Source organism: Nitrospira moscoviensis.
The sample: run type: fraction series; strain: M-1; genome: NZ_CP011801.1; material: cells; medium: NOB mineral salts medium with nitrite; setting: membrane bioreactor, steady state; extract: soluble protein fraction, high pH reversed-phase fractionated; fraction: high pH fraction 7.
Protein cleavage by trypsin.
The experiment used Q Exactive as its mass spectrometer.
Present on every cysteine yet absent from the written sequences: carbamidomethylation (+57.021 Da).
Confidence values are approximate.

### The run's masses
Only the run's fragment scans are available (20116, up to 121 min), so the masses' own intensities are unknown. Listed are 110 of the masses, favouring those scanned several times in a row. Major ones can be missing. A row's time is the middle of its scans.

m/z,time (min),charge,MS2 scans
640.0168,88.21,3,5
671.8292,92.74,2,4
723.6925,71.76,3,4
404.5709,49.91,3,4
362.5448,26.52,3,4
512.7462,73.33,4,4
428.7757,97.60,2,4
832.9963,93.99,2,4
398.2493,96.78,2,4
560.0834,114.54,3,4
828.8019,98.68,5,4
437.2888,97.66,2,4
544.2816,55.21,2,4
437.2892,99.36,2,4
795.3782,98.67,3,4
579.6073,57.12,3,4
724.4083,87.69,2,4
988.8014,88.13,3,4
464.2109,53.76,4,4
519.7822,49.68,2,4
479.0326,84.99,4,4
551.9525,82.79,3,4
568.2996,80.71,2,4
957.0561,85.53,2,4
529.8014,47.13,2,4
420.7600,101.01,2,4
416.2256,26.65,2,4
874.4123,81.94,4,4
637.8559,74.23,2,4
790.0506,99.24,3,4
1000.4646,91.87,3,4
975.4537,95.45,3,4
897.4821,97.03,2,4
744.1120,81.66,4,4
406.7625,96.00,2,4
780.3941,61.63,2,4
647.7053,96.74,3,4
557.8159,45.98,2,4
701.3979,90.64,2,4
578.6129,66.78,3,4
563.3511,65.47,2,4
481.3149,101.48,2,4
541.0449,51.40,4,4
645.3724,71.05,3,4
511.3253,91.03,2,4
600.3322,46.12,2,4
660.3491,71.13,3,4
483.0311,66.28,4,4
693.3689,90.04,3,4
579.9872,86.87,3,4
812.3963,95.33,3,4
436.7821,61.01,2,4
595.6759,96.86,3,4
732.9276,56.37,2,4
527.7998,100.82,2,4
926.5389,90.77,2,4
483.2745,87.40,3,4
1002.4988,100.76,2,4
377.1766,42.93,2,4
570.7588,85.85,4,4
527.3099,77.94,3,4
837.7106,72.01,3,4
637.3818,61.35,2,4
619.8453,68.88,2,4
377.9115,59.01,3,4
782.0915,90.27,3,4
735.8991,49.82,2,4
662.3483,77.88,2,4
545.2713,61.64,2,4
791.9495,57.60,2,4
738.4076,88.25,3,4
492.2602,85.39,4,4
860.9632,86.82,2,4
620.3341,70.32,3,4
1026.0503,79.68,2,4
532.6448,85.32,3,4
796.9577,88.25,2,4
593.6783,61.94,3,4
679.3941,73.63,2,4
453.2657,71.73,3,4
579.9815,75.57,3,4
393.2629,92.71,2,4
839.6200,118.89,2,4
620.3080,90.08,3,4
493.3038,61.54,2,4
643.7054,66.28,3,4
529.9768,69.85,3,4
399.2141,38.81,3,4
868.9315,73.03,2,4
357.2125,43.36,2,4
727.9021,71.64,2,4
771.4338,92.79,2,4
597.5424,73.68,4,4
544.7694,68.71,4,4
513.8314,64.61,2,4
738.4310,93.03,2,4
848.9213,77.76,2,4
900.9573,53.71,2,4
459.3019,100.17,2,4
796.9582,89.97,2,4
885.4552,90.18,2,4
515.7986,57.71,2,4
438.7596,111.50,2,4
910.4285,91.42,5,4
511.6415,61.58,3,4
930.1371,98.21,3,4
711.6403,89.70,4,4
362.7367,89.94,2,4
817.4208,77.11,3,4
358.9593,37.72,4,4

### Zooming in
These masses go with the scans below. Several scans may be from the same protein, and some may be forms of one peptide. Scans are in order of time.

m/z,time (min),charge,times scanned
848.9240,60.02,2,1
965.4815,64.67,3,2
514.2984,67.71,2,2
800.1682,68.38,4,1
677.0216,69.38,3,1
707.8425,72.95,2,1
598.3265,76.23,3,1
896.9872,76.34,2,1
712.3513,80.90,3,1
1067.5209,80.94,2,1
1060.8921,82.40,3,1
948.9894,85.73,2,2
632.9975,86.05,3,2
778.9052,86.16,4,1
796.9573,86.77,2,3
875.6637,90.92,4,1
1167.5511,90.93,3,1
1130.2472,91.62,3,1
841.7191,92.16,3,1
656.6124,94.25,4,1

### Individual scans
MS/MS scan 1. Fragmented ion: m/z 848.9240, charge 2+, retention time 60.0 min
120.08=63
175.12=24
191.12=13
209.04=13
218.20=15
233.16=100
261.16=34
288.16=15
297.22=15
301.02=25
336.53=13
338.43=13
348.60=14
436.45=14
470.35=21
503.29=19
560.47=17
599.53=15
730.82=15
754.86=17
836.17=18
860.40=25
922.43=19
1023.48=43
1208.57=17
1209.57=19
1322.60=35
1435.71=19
Top hit: FIINGQTSSNMAGSLR via the M+1 peak
Match confidence: 90%
Alternatives: -
From: Fibronectin type-III domain-containing protein (NITMOv2_3374, A0A0K2GFN6)
Matched peaks: immonium F (120.08); y1 (175.12); a2 (233.16); b2 (261.16); y5 (503.29); y9 (922.43); y10 (1023.48); y12 (1208.57); y12 iso1 (1209.57); y13 (1322.60); y14 (1435.71)

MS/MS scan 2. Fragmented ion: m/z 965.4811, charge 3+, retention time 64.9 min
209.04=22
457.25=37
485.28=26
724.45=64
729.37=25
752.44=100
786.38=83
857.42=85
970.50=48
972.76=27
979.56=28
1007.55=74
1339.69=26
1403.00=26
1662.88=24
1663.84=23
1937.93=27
Top hit: RITNPGLPSAPFSPCQEAIAGGSQPNAR via the M+1 peak
Match confidence: 90%
Alternatives: -
From: Fibronectin type-III domain-containing protein (NITMOv2_3374, A0A0K2GFN6)
Matched peaks: y4 (457.25); b4 (485.28); a7 (724.45); y7 (729.37); b7 (752.44); y8 (786.38); y9 (857.42); y10 (970.50); a10 (979.56); b10 (1007.55)

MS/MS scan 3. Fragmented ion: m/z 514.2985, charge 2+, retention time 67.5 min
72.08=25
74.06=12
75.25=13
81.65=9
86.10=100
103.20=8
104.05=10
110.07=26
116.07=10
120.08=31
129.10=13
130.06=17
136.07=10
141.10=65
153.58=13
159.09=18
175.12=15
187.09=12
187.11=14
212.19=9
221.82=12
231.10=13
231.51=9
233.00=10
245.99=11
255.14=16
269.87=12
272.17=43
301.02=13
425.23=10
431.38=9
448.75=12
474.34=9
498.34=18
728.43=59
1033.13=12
Top hit: LWTEILPR
Match confidence: 98%
Alternatives: -
From: Tetratricopeptide repeat protein (NITMOv2_1818, A0A0K2GBB6)
Matched peaks: immonium T (74.06); immonium L/I (86.10); immonium W (159.09); y1 (175.12); TE internal (231.10); y2-NH3 (255.14); y2 (272.17); y7-H2O^2 (448.75); y4 (498.34); y6 (728.43)

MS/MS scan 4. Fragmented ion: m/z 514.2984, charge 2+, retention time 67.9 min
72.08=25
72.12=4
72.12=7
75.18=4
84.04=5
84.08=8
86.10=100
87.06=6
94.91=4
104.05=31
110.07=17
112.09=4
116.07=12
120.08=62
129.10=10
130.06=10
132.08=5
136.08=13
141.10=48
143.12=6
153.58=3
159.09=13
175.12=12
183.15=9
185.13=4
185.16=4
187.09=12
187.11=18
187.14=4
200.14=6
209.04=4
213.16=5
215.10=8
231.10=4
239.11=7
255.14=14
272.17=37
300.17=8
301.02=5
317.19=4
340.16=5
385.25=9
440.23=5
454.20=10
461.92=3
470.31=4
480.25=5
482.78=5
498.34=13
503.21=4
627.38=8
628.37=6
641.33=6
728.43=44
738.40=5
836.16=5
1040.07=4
The same precursor as scan 3 and at about the same time. Shared peaks include that scan's y1, y2, y4 and y6.
Top hit: LWTEILPR
Match confidence: 99%
Alternatives: -
From: Tetratricopeptide repeat protein (NITMOv2_1818, A0A0K2GBB6)
Matched peaks: immonium E-H2O (84.04); immonium L/I (86.10); immonium R-NH3 (112.09); immonium W (159.09); y1 (175.12); y2-NH3 (255.14); y2 (272.17); b2 (300.17); y3 (385.25); y4 (498.34); y5 (627.38); y6 (728.43)

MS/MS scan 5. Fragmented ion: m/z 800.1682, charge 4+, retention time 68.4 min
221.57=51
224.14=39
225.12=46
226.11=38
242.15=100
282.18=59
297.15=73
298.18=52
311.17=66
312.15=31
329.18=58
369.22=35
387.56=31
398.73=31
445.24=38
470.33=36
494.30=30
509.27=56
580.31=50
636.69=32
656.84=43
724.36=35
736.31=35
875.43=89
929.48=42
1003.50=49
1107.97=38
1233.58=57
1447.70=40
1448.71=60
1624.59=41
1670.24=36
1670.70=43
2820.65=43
Top hit: QLSPLALM[+15.9949]EGGVKPQAITLTEQGTHAYQAK via the M+1 peak
Match confidence: 85%
Alternatives: something unlisted (15%)
From: Uncharacterized protein (NITMOv2_1456, A0A0K2GAA6)
Matched peaks: b2-H2O (224.14); b2-NH3 (225.12); b2 (242.15); PLA internal (282.18); PQA internal (297.15); LSP internal (298.18); b3-H2O (311.17); b3-NH3 (312.15); b3 (329.18); y4 (509.27); y5 (580.31); y13^2 (724.36); y8 (875.43); y9 (1003.50); y11 (1233.58); y13 (1447.70)

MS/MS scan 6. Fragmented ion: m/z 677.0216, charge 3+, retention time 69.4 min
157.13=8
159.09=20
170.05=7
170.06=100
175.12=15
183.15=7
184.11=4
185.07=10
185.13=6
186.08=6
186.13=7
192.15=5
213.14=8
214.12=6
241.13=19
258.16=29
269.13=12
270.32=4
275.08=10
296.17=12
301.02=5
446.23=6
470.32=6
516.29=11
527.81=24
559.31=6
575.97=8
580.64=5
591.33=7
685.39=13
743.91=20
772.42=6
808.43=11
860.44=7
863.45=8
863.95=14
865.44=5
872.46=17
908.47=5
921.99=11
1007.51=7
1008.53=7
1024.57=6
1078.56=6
Top hit: WVQEGFLDNRVPGTVVGR
Match confidence: 90%
Alternatives: -
From: Uncharacterized protein (NITMOv2_1103, A0A0K2G9K0)
Matched peaks: immonium W (159.09); y1 (175.12); a2 (258.16); y10^2 (527.81); y7 (685.39); y14^2 (743.91); y15^2 (808.43); b7 (860.44); y16-H2O^2 (863.45); y16-NH3^2 (863.95); y16^2 (872.46); y17^2 (921.99)

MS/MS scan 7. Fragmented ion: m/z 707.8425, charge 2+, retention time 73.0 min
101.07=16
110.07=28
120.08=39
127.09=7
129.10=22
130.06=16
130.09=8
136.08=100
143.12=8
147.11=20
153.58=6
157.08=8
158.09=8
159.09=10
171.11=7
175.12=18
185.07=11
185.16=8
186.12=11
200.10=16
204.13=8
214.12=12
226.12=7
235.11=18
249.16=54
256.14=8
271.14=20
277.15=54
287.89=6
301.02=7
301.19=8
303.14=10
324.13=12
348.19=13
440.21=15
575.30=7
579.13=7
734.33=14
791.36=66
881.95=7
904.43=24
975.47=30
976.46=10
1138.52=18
Top hit: YLYAIGGGQMWR
Match confidence: 90%
Alternatives: -
From: Fibronectin type-III domain-containing protein (NITMOv2_3374, A0A0K2GFN6)
Matched peaks: immonium Q (101.07); immonium Y (136.08); IG-CO internal (143.12); y1-NH3 (158.09); immonium W (159.09); IG internal (171.11); y1 (175.12); YA internal (235.11); a2 (249.16); b2 (277.15); LYA internal (348.19); b3 (440.21); y6 (734.33); y7 (791.36); y8 (904.43); y9 (975.47); y10 (1138.52)

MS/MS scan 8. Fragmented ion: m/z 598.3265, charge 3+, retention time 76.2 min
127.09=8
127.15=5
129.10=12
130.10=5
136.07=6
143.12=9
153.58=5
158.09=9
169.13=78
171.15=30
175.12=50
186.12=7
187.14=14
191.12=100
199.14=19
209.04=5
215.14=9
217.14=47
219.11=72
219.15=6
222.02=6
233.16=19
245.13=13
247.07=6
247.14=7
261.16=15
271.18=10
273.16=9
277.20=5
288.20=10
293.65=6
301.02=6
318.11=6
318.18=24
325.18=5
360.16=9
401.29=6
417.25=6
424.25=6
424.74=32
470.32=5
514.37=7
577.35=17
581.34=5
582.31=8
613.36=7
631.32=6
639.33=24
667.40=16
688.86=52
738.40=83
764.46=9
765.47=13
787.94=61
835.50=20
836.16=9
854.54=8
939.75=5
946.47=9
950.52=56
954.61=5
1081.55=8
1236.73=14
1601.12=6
Top hit: AFVVVNSIDRDAFALR
Match confidence: 99%
Alternatives: -
From: Fibronectin type-III domain-containing protein (NITMOv2_3374, A0A0K2GFN6)
Matched peaks: y1-NH3 (158.09); VV-CO internal (171.15); y1 (175.12); a2 (191.12); VV internal (199.14); b2 (219.11); FV-CO internal (219.15); FV internal (247.14); y2-NH3 (271.18); y2 (288.20); b3 (318.18); b4 (417.25); y7^2 (424.74); y5 (577.35); y10^2 (582.31); y11^2 (639.33); y12^2 (688.86); y13^2 (738.40); y14^2 (787.94); y8-NH3 (946.47)
Looks chimeric with: LMDASYLILR (2+, m/z 597.83): b2 (245.13); y3 (401.29); y4 (514.37); y6 (764.46); y7 (835.50); y8 (950.52)

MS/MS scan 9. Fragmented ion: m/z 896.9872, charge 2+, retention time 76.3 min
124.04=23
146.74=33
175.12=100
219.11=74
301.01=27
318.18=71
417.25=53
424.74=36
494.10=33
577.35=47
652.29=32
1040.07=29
Same neutral mass as scan 8, in a different charge state and at about the same time. Recurring here: that scan's b2, b3, b4, y1 and y5.
Top hit: AFVVVNSIDRDAFALR
Match confidence: 90%
Alternatives: -
From: Fibronectin type-III domain-containing protein (NITMOv2_3374, A0A0K2GFN6)
Matched peaks: y1 (175.12); b2 (219.11); b3 (318.18); b4 (417.25); y5 (577.35)

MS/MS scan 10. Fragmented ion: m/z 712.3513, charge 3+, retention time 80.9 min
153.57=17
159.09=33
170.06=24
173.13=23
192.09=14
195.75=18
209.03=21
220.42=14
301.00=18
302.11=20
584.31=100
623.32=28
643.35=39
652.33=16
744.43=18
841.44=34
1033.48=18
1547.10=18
Top hit: WDISSITSSNTTGSIPNPTR via the M+1 peak
Match confidence: 60%
Alternatives: something unlisted (40%)
From: Fibronectin type-III domain-containing protein (NITMOv2_3374, A0A0K2GFN6), if the peptide is right
Matched peaks: immonium W (159.09); b2 (302.11); y5 (584.31); y8 (841.44)

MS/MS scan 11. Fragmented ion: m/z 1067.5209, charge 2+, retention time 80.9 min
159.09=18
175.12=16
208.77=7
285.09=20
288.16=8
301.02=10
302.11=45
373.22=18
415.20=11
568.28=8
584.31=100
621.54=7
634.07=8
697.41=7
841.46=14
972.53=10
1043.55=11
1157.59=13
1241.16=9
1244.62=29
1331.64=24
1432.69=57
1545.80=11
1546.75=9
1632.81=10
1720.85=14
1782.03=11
Top hit: WDISSITSSNTTGSIPNPTR
Match confidence: 99%
Alternatives: -
From: Fibronectin type-III domain-containing protein (NITMOv2_3374, A0A0K2GFN6)
Matched peaks: immonium W (159.09); y1 (175.12); ISS internal (288.16); b2 (302.11); y3 (373.22); b3 (415.20); y5 (584.31); y6 (697.41); y8 (841.46); y10 (1043.55); y11 (1157.59); y12 (1244.62); y13 (1331.64); y14 (1432.69); y15 (1545.80); y16 (1632.81)

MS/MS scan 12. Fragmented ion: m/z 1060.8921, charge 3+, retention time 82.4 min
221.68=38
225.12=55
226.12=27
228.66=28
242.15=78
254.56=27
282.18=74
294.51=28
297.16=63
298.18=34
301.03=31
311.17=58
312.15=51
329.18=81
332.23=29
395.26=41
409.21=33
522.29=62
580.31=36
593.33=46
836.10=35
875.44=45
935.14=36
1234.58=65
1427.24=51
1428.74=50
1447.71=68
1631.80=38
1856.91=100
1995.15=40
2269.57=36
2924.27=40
Top hit: QLSPLALMEGGVKPQAITLTEQGTHAYQAK
Match confidence: 60%
Alternatives: something unlisted (40%)
From: Uncharacterized protein (NITMOv2_1456, A0A0K2GAA6), if the peptide is right
Matched peaks: b2-NH3 (225.12); PQ internal (226.12); b2 (242.15); PLA internal (282.18); PQA internal (297.16); LSP internal (298.18); b3-H2O (311.17); b3-NH3 (312.15); b3 (329.18); PLAL internal (395.26); b4-NH3 (409.21); b5-NH3 (522.29); y5 (580.31); b6-NH3 (593.33); y8 (875.44); y13 (1447.71)

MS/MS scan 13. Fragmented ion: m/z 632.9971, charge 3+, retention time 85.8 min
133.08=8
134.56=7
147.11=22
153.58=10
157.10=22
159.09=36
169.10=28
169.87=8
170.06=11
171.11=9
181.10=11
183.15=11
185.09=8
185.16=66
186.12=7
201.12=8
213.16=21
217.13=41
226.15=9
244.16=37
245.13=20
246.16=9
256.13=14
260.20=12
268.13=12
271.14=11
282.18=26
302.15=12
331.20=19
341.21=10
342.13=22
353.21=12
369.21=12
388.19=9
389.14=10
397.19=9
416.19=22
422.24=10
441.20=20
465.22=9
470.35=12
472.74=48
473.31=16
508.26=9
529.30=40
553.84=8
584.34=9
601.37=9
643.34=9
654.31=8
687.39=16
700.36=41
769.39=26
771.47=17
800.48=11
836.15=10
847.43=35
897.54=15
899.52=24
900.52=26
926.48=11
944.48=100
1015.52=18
Top hit: VIWDSPALAPFGNPTSPK
Match confidence: 99%
Alternatives: -
From: Uncharacterized protein (NITMOv2_1456, A0A0K2GAA6)
Matched peaks: y1 (147.11); y3-H2O^2 (157.10); immonium W (159.09); PA internal (169.10); SP internal (185.09); a2 (185.16); b2 (213.16); PF-CO internal (217.13); y2-H2O (226.15); y2 (244.16); PF internal (245.13); SPA internal (256.13); PAL internal (282.18); PFG internal (302.15); y3 (331.20); PALA internal (353.21); SPAL internal (369.21); WDS internal (389.14); PFGN internal (416.19); y9^2 (472.74); y10^2 (508.26); y5 (529.30); y6 (643.34); y7 (700.36); b7 (769.39); y8 (847.43); y9 (944.48); y10 (1015.52)

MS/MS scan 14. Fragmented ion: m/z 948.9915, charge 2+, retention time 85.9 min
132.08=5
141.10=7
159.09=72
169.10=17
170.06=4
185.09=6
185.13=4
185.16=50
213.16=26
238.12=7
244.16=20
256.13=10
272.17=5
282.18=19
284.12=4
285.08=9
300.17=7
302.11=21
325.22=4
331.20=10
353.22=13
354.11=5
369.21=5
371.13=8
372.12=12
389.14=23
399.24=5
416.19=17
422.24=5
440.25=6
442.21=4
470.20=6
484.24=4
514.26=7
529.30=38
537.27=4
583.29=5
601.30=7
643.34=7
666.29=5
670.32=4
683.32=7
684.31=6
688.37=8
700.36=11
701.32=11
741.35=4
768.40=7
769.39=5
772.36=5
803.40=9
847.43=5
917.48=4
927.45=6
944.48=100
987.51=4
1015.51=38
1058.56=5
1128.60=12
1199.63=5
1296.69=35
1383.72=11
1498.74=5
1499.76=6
The same neutral mass as scan 13, in a different charge state and at about the same time. Shared peaks include that scan's y2, y3, y5, y6, y7, y8, y9 and y10.
Top hit: VIWDSPALAPFGNPTSPK
Match confidence: 99%
Alternatives: -
From: Uncharacterized protein (NITMOv2_1456, A0A0K2GAA6)
Matched peaks: PA-CO internal (141.10); immonium W (159.09); PA internal (169.10); SP internal (185.09); AL internal (185.13); a2 (185.16); b2 (213.16); SPA-H2O internal (238.12); y2 (244.16); SPA internal (256.13); PAL internal (282.18); IW internal (300.17); WD internal (302.11); y3 (331.20); PALA internal (353.22); SPAL internal (369.21); WDS-H2O internal (371.13); WDS internal (389.14); b3 (399.24); PFGN internal (416.19); b4 (514.26); y5 (529.30); b5-H2O (583.29); b5 (601.30); y6 (643.34); y7-NH3 (683.32); y7 (700.36); b7 (769.39); y8 (847.43); y9-NH3 (927.45); y9 (944.48); y10 (1015.51); y11 (1128.60); y12 (1199.63); y13 (1296.69); y14 (1383.72); y15 (1498.74); y15 iso1 (1499.76)

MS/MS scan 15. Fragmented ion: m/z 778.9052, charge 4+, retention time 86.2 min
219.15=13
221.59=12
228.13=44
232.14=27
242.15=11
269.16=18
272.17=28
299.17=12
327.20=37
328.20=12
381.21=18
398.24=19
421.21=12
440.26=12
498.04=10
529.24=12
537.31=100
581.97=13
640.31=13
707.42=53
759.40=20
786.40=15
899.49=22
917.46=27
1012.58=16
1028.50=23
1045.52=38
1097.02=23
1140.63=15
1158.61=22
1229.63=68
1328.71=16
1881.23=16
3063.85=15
Top hit: VFQGEREMANDNKLLGQFDLVGIPPAPR via the M+1 peak
Match confidence: 60%
Alternatives: something unlisted (40%)
From: Chaperone protein DnaK (dnaK, A0A0K2GDF1), if the peptide is right
Matched peaks: a2 (219.15); y5^2 (269.16); y2 (272.17); LGQ internal (299.17); y4 (440.26); y5 (537.31); y7 (707.42); b19^2 (1097.02)

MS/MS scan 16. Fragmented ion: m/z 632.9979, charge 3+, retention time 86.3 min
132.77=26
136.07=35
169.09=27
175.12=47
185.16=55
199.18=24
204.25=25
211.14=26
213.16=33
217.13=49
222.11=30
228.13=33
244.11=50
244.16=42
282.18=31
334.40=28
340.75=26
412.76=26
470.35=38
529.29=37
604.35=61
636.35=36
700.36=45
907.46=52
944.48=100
The same precursor as scan 13 and at about the same time. Shared peaks include scan 13's b2, y2, y5, y7 and y9.
Top hit: VIWDSPALAPFGNPTSPK
Match confidence: 90%
Alternatives: -
From: Uncharacterized protein (NITMOv2_1456, A0A0K2GAA6)
Matched peaks: a2 (185.16); b2 (213.16); y2 (244.16); y5 (529.29); y7 (700.36); y9 (944.48)

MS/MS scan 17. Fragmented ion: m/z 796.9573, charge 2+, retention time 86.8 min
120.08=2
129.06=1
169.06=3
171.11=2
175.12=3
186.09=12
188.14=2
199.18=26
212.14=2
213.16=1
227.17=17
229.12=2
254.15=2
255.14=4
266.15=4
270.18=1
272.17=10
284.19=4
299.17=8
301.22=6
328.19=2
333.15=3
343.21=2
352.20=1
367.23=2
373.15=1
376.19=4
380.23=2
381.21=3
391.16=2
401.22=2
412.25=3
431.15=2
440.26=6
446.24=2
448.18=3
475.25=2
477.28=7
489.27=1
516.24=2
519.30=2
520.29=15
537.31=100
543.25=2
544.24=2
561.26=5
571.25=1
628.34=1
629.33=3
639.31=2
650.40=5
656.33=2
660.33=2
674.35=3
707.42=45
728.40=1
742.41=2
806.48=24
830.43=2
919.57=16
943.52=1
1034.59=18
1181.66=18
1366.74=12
Top hit: LLGQFDLVGIPPAPR
Match confidence: 99%
Alternatives: -
From: Chaperone protein DnaK (dnaK, A0A0K2GDF1)
Matched peaks: immonium F (120.08); LG internal (171.11); y1 (175.12); GQ internal (186.09); a2 (199.18); LV internal (213.16); b2 (227.17); DL internal (229.12); y2-NH3 (255.14); PPA internal (266.15); LVG internal (270.18); y2 (272.17); b3 (284.19); LGQ internal (299.17); DLV internal (328.19); GQF internal (333.15); y3 (343.21); VGIP internal (367.23); FDL internal (376.19); QFD internal (391.16); b4 (412.25); y4 (440.26); LGQF internal (446.24); GQFD internal (448.18); FDLV internal (475.25); y5-NH3 (520.29); y5 (537.31); y6 (650.40); b6-H2O (656.33); b6 (674.35); y7 (707.42); y8 (806.48); y9 (919.57); b9 (943.52); y10 (1034.59); y11 (1181.66); y13 (1366.74)

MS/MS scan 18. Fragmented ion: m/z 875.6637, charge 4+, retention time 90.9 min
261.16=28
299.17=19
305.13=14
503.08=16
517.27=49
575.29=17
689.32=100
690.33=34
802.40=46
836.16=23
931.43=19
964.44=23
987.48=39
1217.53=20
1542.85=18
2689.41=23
Top hit: GYFAQAM[+15.9949]AAAPQSGQAHYNYALALNALGDAEAAR via the M+1 peak
Match confidence: 50%
Alternatives: something unlisted (50%)
From: Uncharacterized protein (NITMOv2_1456, A0A0K2GAA6), if the peptide is right
Matched peaks: ALN internal (299.17); y5 (517.27); y7 (689.32); y8 (802.40); y10 (987.48)

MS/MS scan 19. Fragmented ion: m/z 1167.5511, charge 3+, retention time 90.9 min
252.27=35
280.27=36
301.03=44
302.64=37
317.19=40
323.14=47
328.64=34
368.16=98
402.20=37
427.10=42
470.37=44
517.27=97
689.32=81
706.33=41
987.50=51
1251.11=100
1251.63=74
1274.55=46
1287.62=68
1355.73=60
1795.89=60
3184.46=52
Top hit: GYFAQAM[+15.9949]AAAPQSGQAHYNYALALNALGDAEAAR via the M+2 peak
Match confidence: 60%
Alternatives: something unlisted (40%)
From: Uncharacterized protein (NITMOv2_1456, A0A0K2GAA6), if the peptide is right
Matched peaks: y3 (317.19); b3 (368.16); y5 (517.27); y7 (689.32); y24^2 (1251.11); y14 (1355.73); y17 (1795.89)

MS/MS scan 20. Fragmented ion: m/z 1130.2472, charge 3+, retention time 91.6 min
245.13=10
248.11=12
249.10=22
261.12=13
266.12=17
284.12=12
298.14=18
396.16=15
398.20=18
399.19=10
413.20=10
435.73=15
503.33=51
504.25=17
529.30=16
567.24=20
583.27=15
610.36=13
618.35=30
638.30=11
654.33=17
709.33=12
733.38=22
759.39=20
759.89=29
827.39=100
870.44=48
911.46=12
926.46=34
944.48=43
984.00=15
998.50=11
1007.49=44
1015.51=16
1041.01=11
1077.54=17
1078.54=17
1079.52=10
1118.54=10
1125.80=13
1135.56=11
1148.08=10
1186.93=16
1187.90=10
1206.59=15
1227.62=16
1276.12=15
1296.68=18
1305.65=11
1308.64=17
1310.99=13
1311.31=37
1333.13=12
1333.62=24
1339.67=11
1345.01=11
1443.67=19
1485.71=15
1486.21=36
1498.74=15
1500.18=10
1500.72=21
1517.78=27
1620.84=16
Against scan 13, the neutral mass is about 1491.75 Da heavier. Shared peaks include that scan's y5, y9 and y10.
Top hit: QHFLEAANLAPGDKVIWDSPALAPFGNPTSPK
Match confidence: 60%
Alternatives: something unlisted (40%)
From: Uncharacterized protein (NITMOv2_1456, A0A0K2GAA6), if the peptide is right
Matched peaks: b2-H2O (248.11); b2-NH3 (249.10); b3-NH3 (396.16); PGDK internal (398.20); b7^2 (399.19); b3 (413.20); b9-NH3^2 (504.25); y5 (529.30); b5-NH3 (638.30); b6-NH3 (709.33); y9-H2O (926.46); y9 (944.48); y10-NH3 (998.50); b9-NH3 (1007.49); y10 (1015.51); b10-H2O (1077.54); b10-NH3 (1078.54); y13 (1296.68); y15 (1498.74)

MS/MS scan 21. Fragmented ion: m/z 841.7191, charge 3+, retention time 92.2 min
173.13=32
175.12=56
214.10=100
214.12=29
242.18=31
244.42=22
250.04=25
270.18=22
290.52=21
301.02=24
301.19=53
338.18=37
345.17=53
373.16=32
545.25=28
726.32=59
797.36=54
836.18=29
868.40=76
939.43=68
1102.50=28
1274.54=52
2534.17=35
Top hit: WWLGQAHEQLGDYAAAMQEYR
Match confidence: 90%
Alternatives: -
From: Tetratricopeptide repeat protein (NITMOv2_1818, A0A0K2GBB6)
Matched peaks: y1 (175.12); AAA internal (214.12); y2 (338.18); a2 (345.17); b2 (373.16); y5 (726.32); y6 (797.36); y7 (868.40); y8 (939.43); y9 (1102.50); y11 (1274.54)

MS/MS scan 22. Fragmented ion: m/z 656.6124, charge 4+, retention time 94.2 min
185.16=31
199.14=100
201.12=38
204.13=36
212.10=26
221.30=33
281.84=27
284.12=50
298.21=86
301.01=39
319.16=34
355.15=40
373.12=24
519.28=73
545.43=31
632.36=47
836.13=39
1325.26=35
Top hit: VVVLPLTSHVDSLYPGEALITVDGK via the M+1 peak
Match confidence: 90%
Alternatives: -
From: mRNA interferase (NITMOv2_3294, A0A0K2GGD1)
Matched peaks: b2 (199.14); SL internal (201.12); y2 (204.13); PGE internal (284.12); b3 (298.21); y3 (319.16); y5 (519.28); y6 (632.36)

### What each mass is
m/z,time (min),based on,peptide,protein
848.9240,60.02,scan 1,FIINGQTSSNMAGSLR via the M+1 peak,Fibronectin type-III domain-containing protein (A0A0K2GFN6)
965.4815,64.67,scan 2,RITNPGLPSAPFSPCQEAIAGGSQPNAR via the M+1 peak,Fibronectin type-III domain-containing protein (A0A0K2GFN6)
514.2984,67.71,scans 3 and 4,LWTEILPR,Tetratricopeptide repeat protein (A0A0K2GBB6)
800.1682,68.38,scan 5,QLSPLALM[+15.9949]EGGVKPQAITLTEQGTHAYQAK via the M+1 peak,Uncharacterized protein (A0A0K2GAA6)
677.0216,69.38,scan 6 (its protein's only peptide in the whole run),WVQEGFLDNRVPGTVVGR,Uncharacterized protein (A0A0K2G9K0) (rests on one peptide)
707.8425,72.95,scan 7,YLYAIGGGQMWR,Fibronectin type-III domain-containing protein (A0A0K2GFN6)
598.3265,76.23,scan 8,AFVVVNSIDRDAFALR,Fibronectin type-III domain-containing protein (A0A0K2GFN6)
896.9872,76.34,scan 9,AFVVVNSIDRDAFALR,Fibronectin type-III domain-containing protein (A0A0K2GFN6)
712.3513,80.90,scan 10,WDISSITSSNTTGSIPNPTR via the M+1 peak (uncertain),"Fibronectin type-III domain-containing protein (A0A0K2GFN6), if the peptide is right"
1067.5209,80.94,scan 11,WDISSITSSNTTGSIPNPTR,Fibronectin type-III domain-containing protein (A0A0K2GFN6)
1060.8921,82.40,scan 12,QLSPLALMEGGVKPQAITLTEQGTHAYQAK (uncertain),"Uncharacterized protein (A0A0K2GAA6), if the peptide is right"
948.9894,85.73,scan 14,VIWDSPALAPFGNPTSPK,Uncharacterized protein (A0A0K2GAA6)
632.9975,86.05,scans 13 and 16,VIWDSPALAPFGNPTSPK,Uncharacterized protein (A0A0K2GAA6)
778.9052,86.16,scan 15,VFQGEREMANDNKLLGQFDLVGIPPAPR via the M+1 peak (uncertain),"dnaK, if the peptide is right"
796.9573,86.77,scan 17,LLGQFDLVGIPPAPR,dnaK
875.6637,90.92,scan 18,GYFAQAM[+15.9949]AAAPQSGQAHYNYALALNALGDAEAAR via the M+1 peak (uncertain),"Uncharacterized protein (A0A0K2GAA6), if the peptide is right"
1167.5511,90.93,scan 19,GYFAQAM[+15.9949]AAAPQSGQAHYNYALALNALGDAEAAR via the M+2 peak (uncertain),"Uncharacterized protein (A0A0K2GAA6), if the peptide is right"
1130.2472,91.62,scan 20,QHFLEAANLAPGDKVIWDSPALAPFGNPTSPK (uncertain),"Uncharacterized protein (A0A0K2GAA6), if the peptide is right"
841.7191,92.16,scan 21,WWLGQAHEQLGDYAAAMQEYR,Tetratricopeptide repeat protein (A0A0K2GBB6)
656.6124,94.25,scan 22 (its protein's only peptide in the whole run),VVVLPLTSHVDSLYPGEALITVDGK via the M+1 peak,mRNA interferase (A0A0K2GGD1) (rests on one peptide)

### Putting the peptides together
- Scans 1, 2, 7, 8, 9 and 11: 5 peptides of Fibronectin type-III domain-containing protein (NITMOv2_3374, A0A0K2GFN6). These scans cover residues 108-135, 254-285, 359-374 and 538-553 of its 779 residues. Scan 10 may belong here too.
- Scans 3, 4 and 21: 2 peptides of Tetratricopeptide repeat protein (NITMOv2_1818, A0A0K2GBB6). These scans cover residues 107-127 and 435-442 of its 479 residues.
- Scans 5, 13, 14 and 16: 2 peptides of Uncharacterized protein (NITMOv2_1456, A0A0K2GAA6). These scans cover residues 27-56 and 111-128 of its 147 residues. Scans 12, 18, 19 and 20 may belong here too.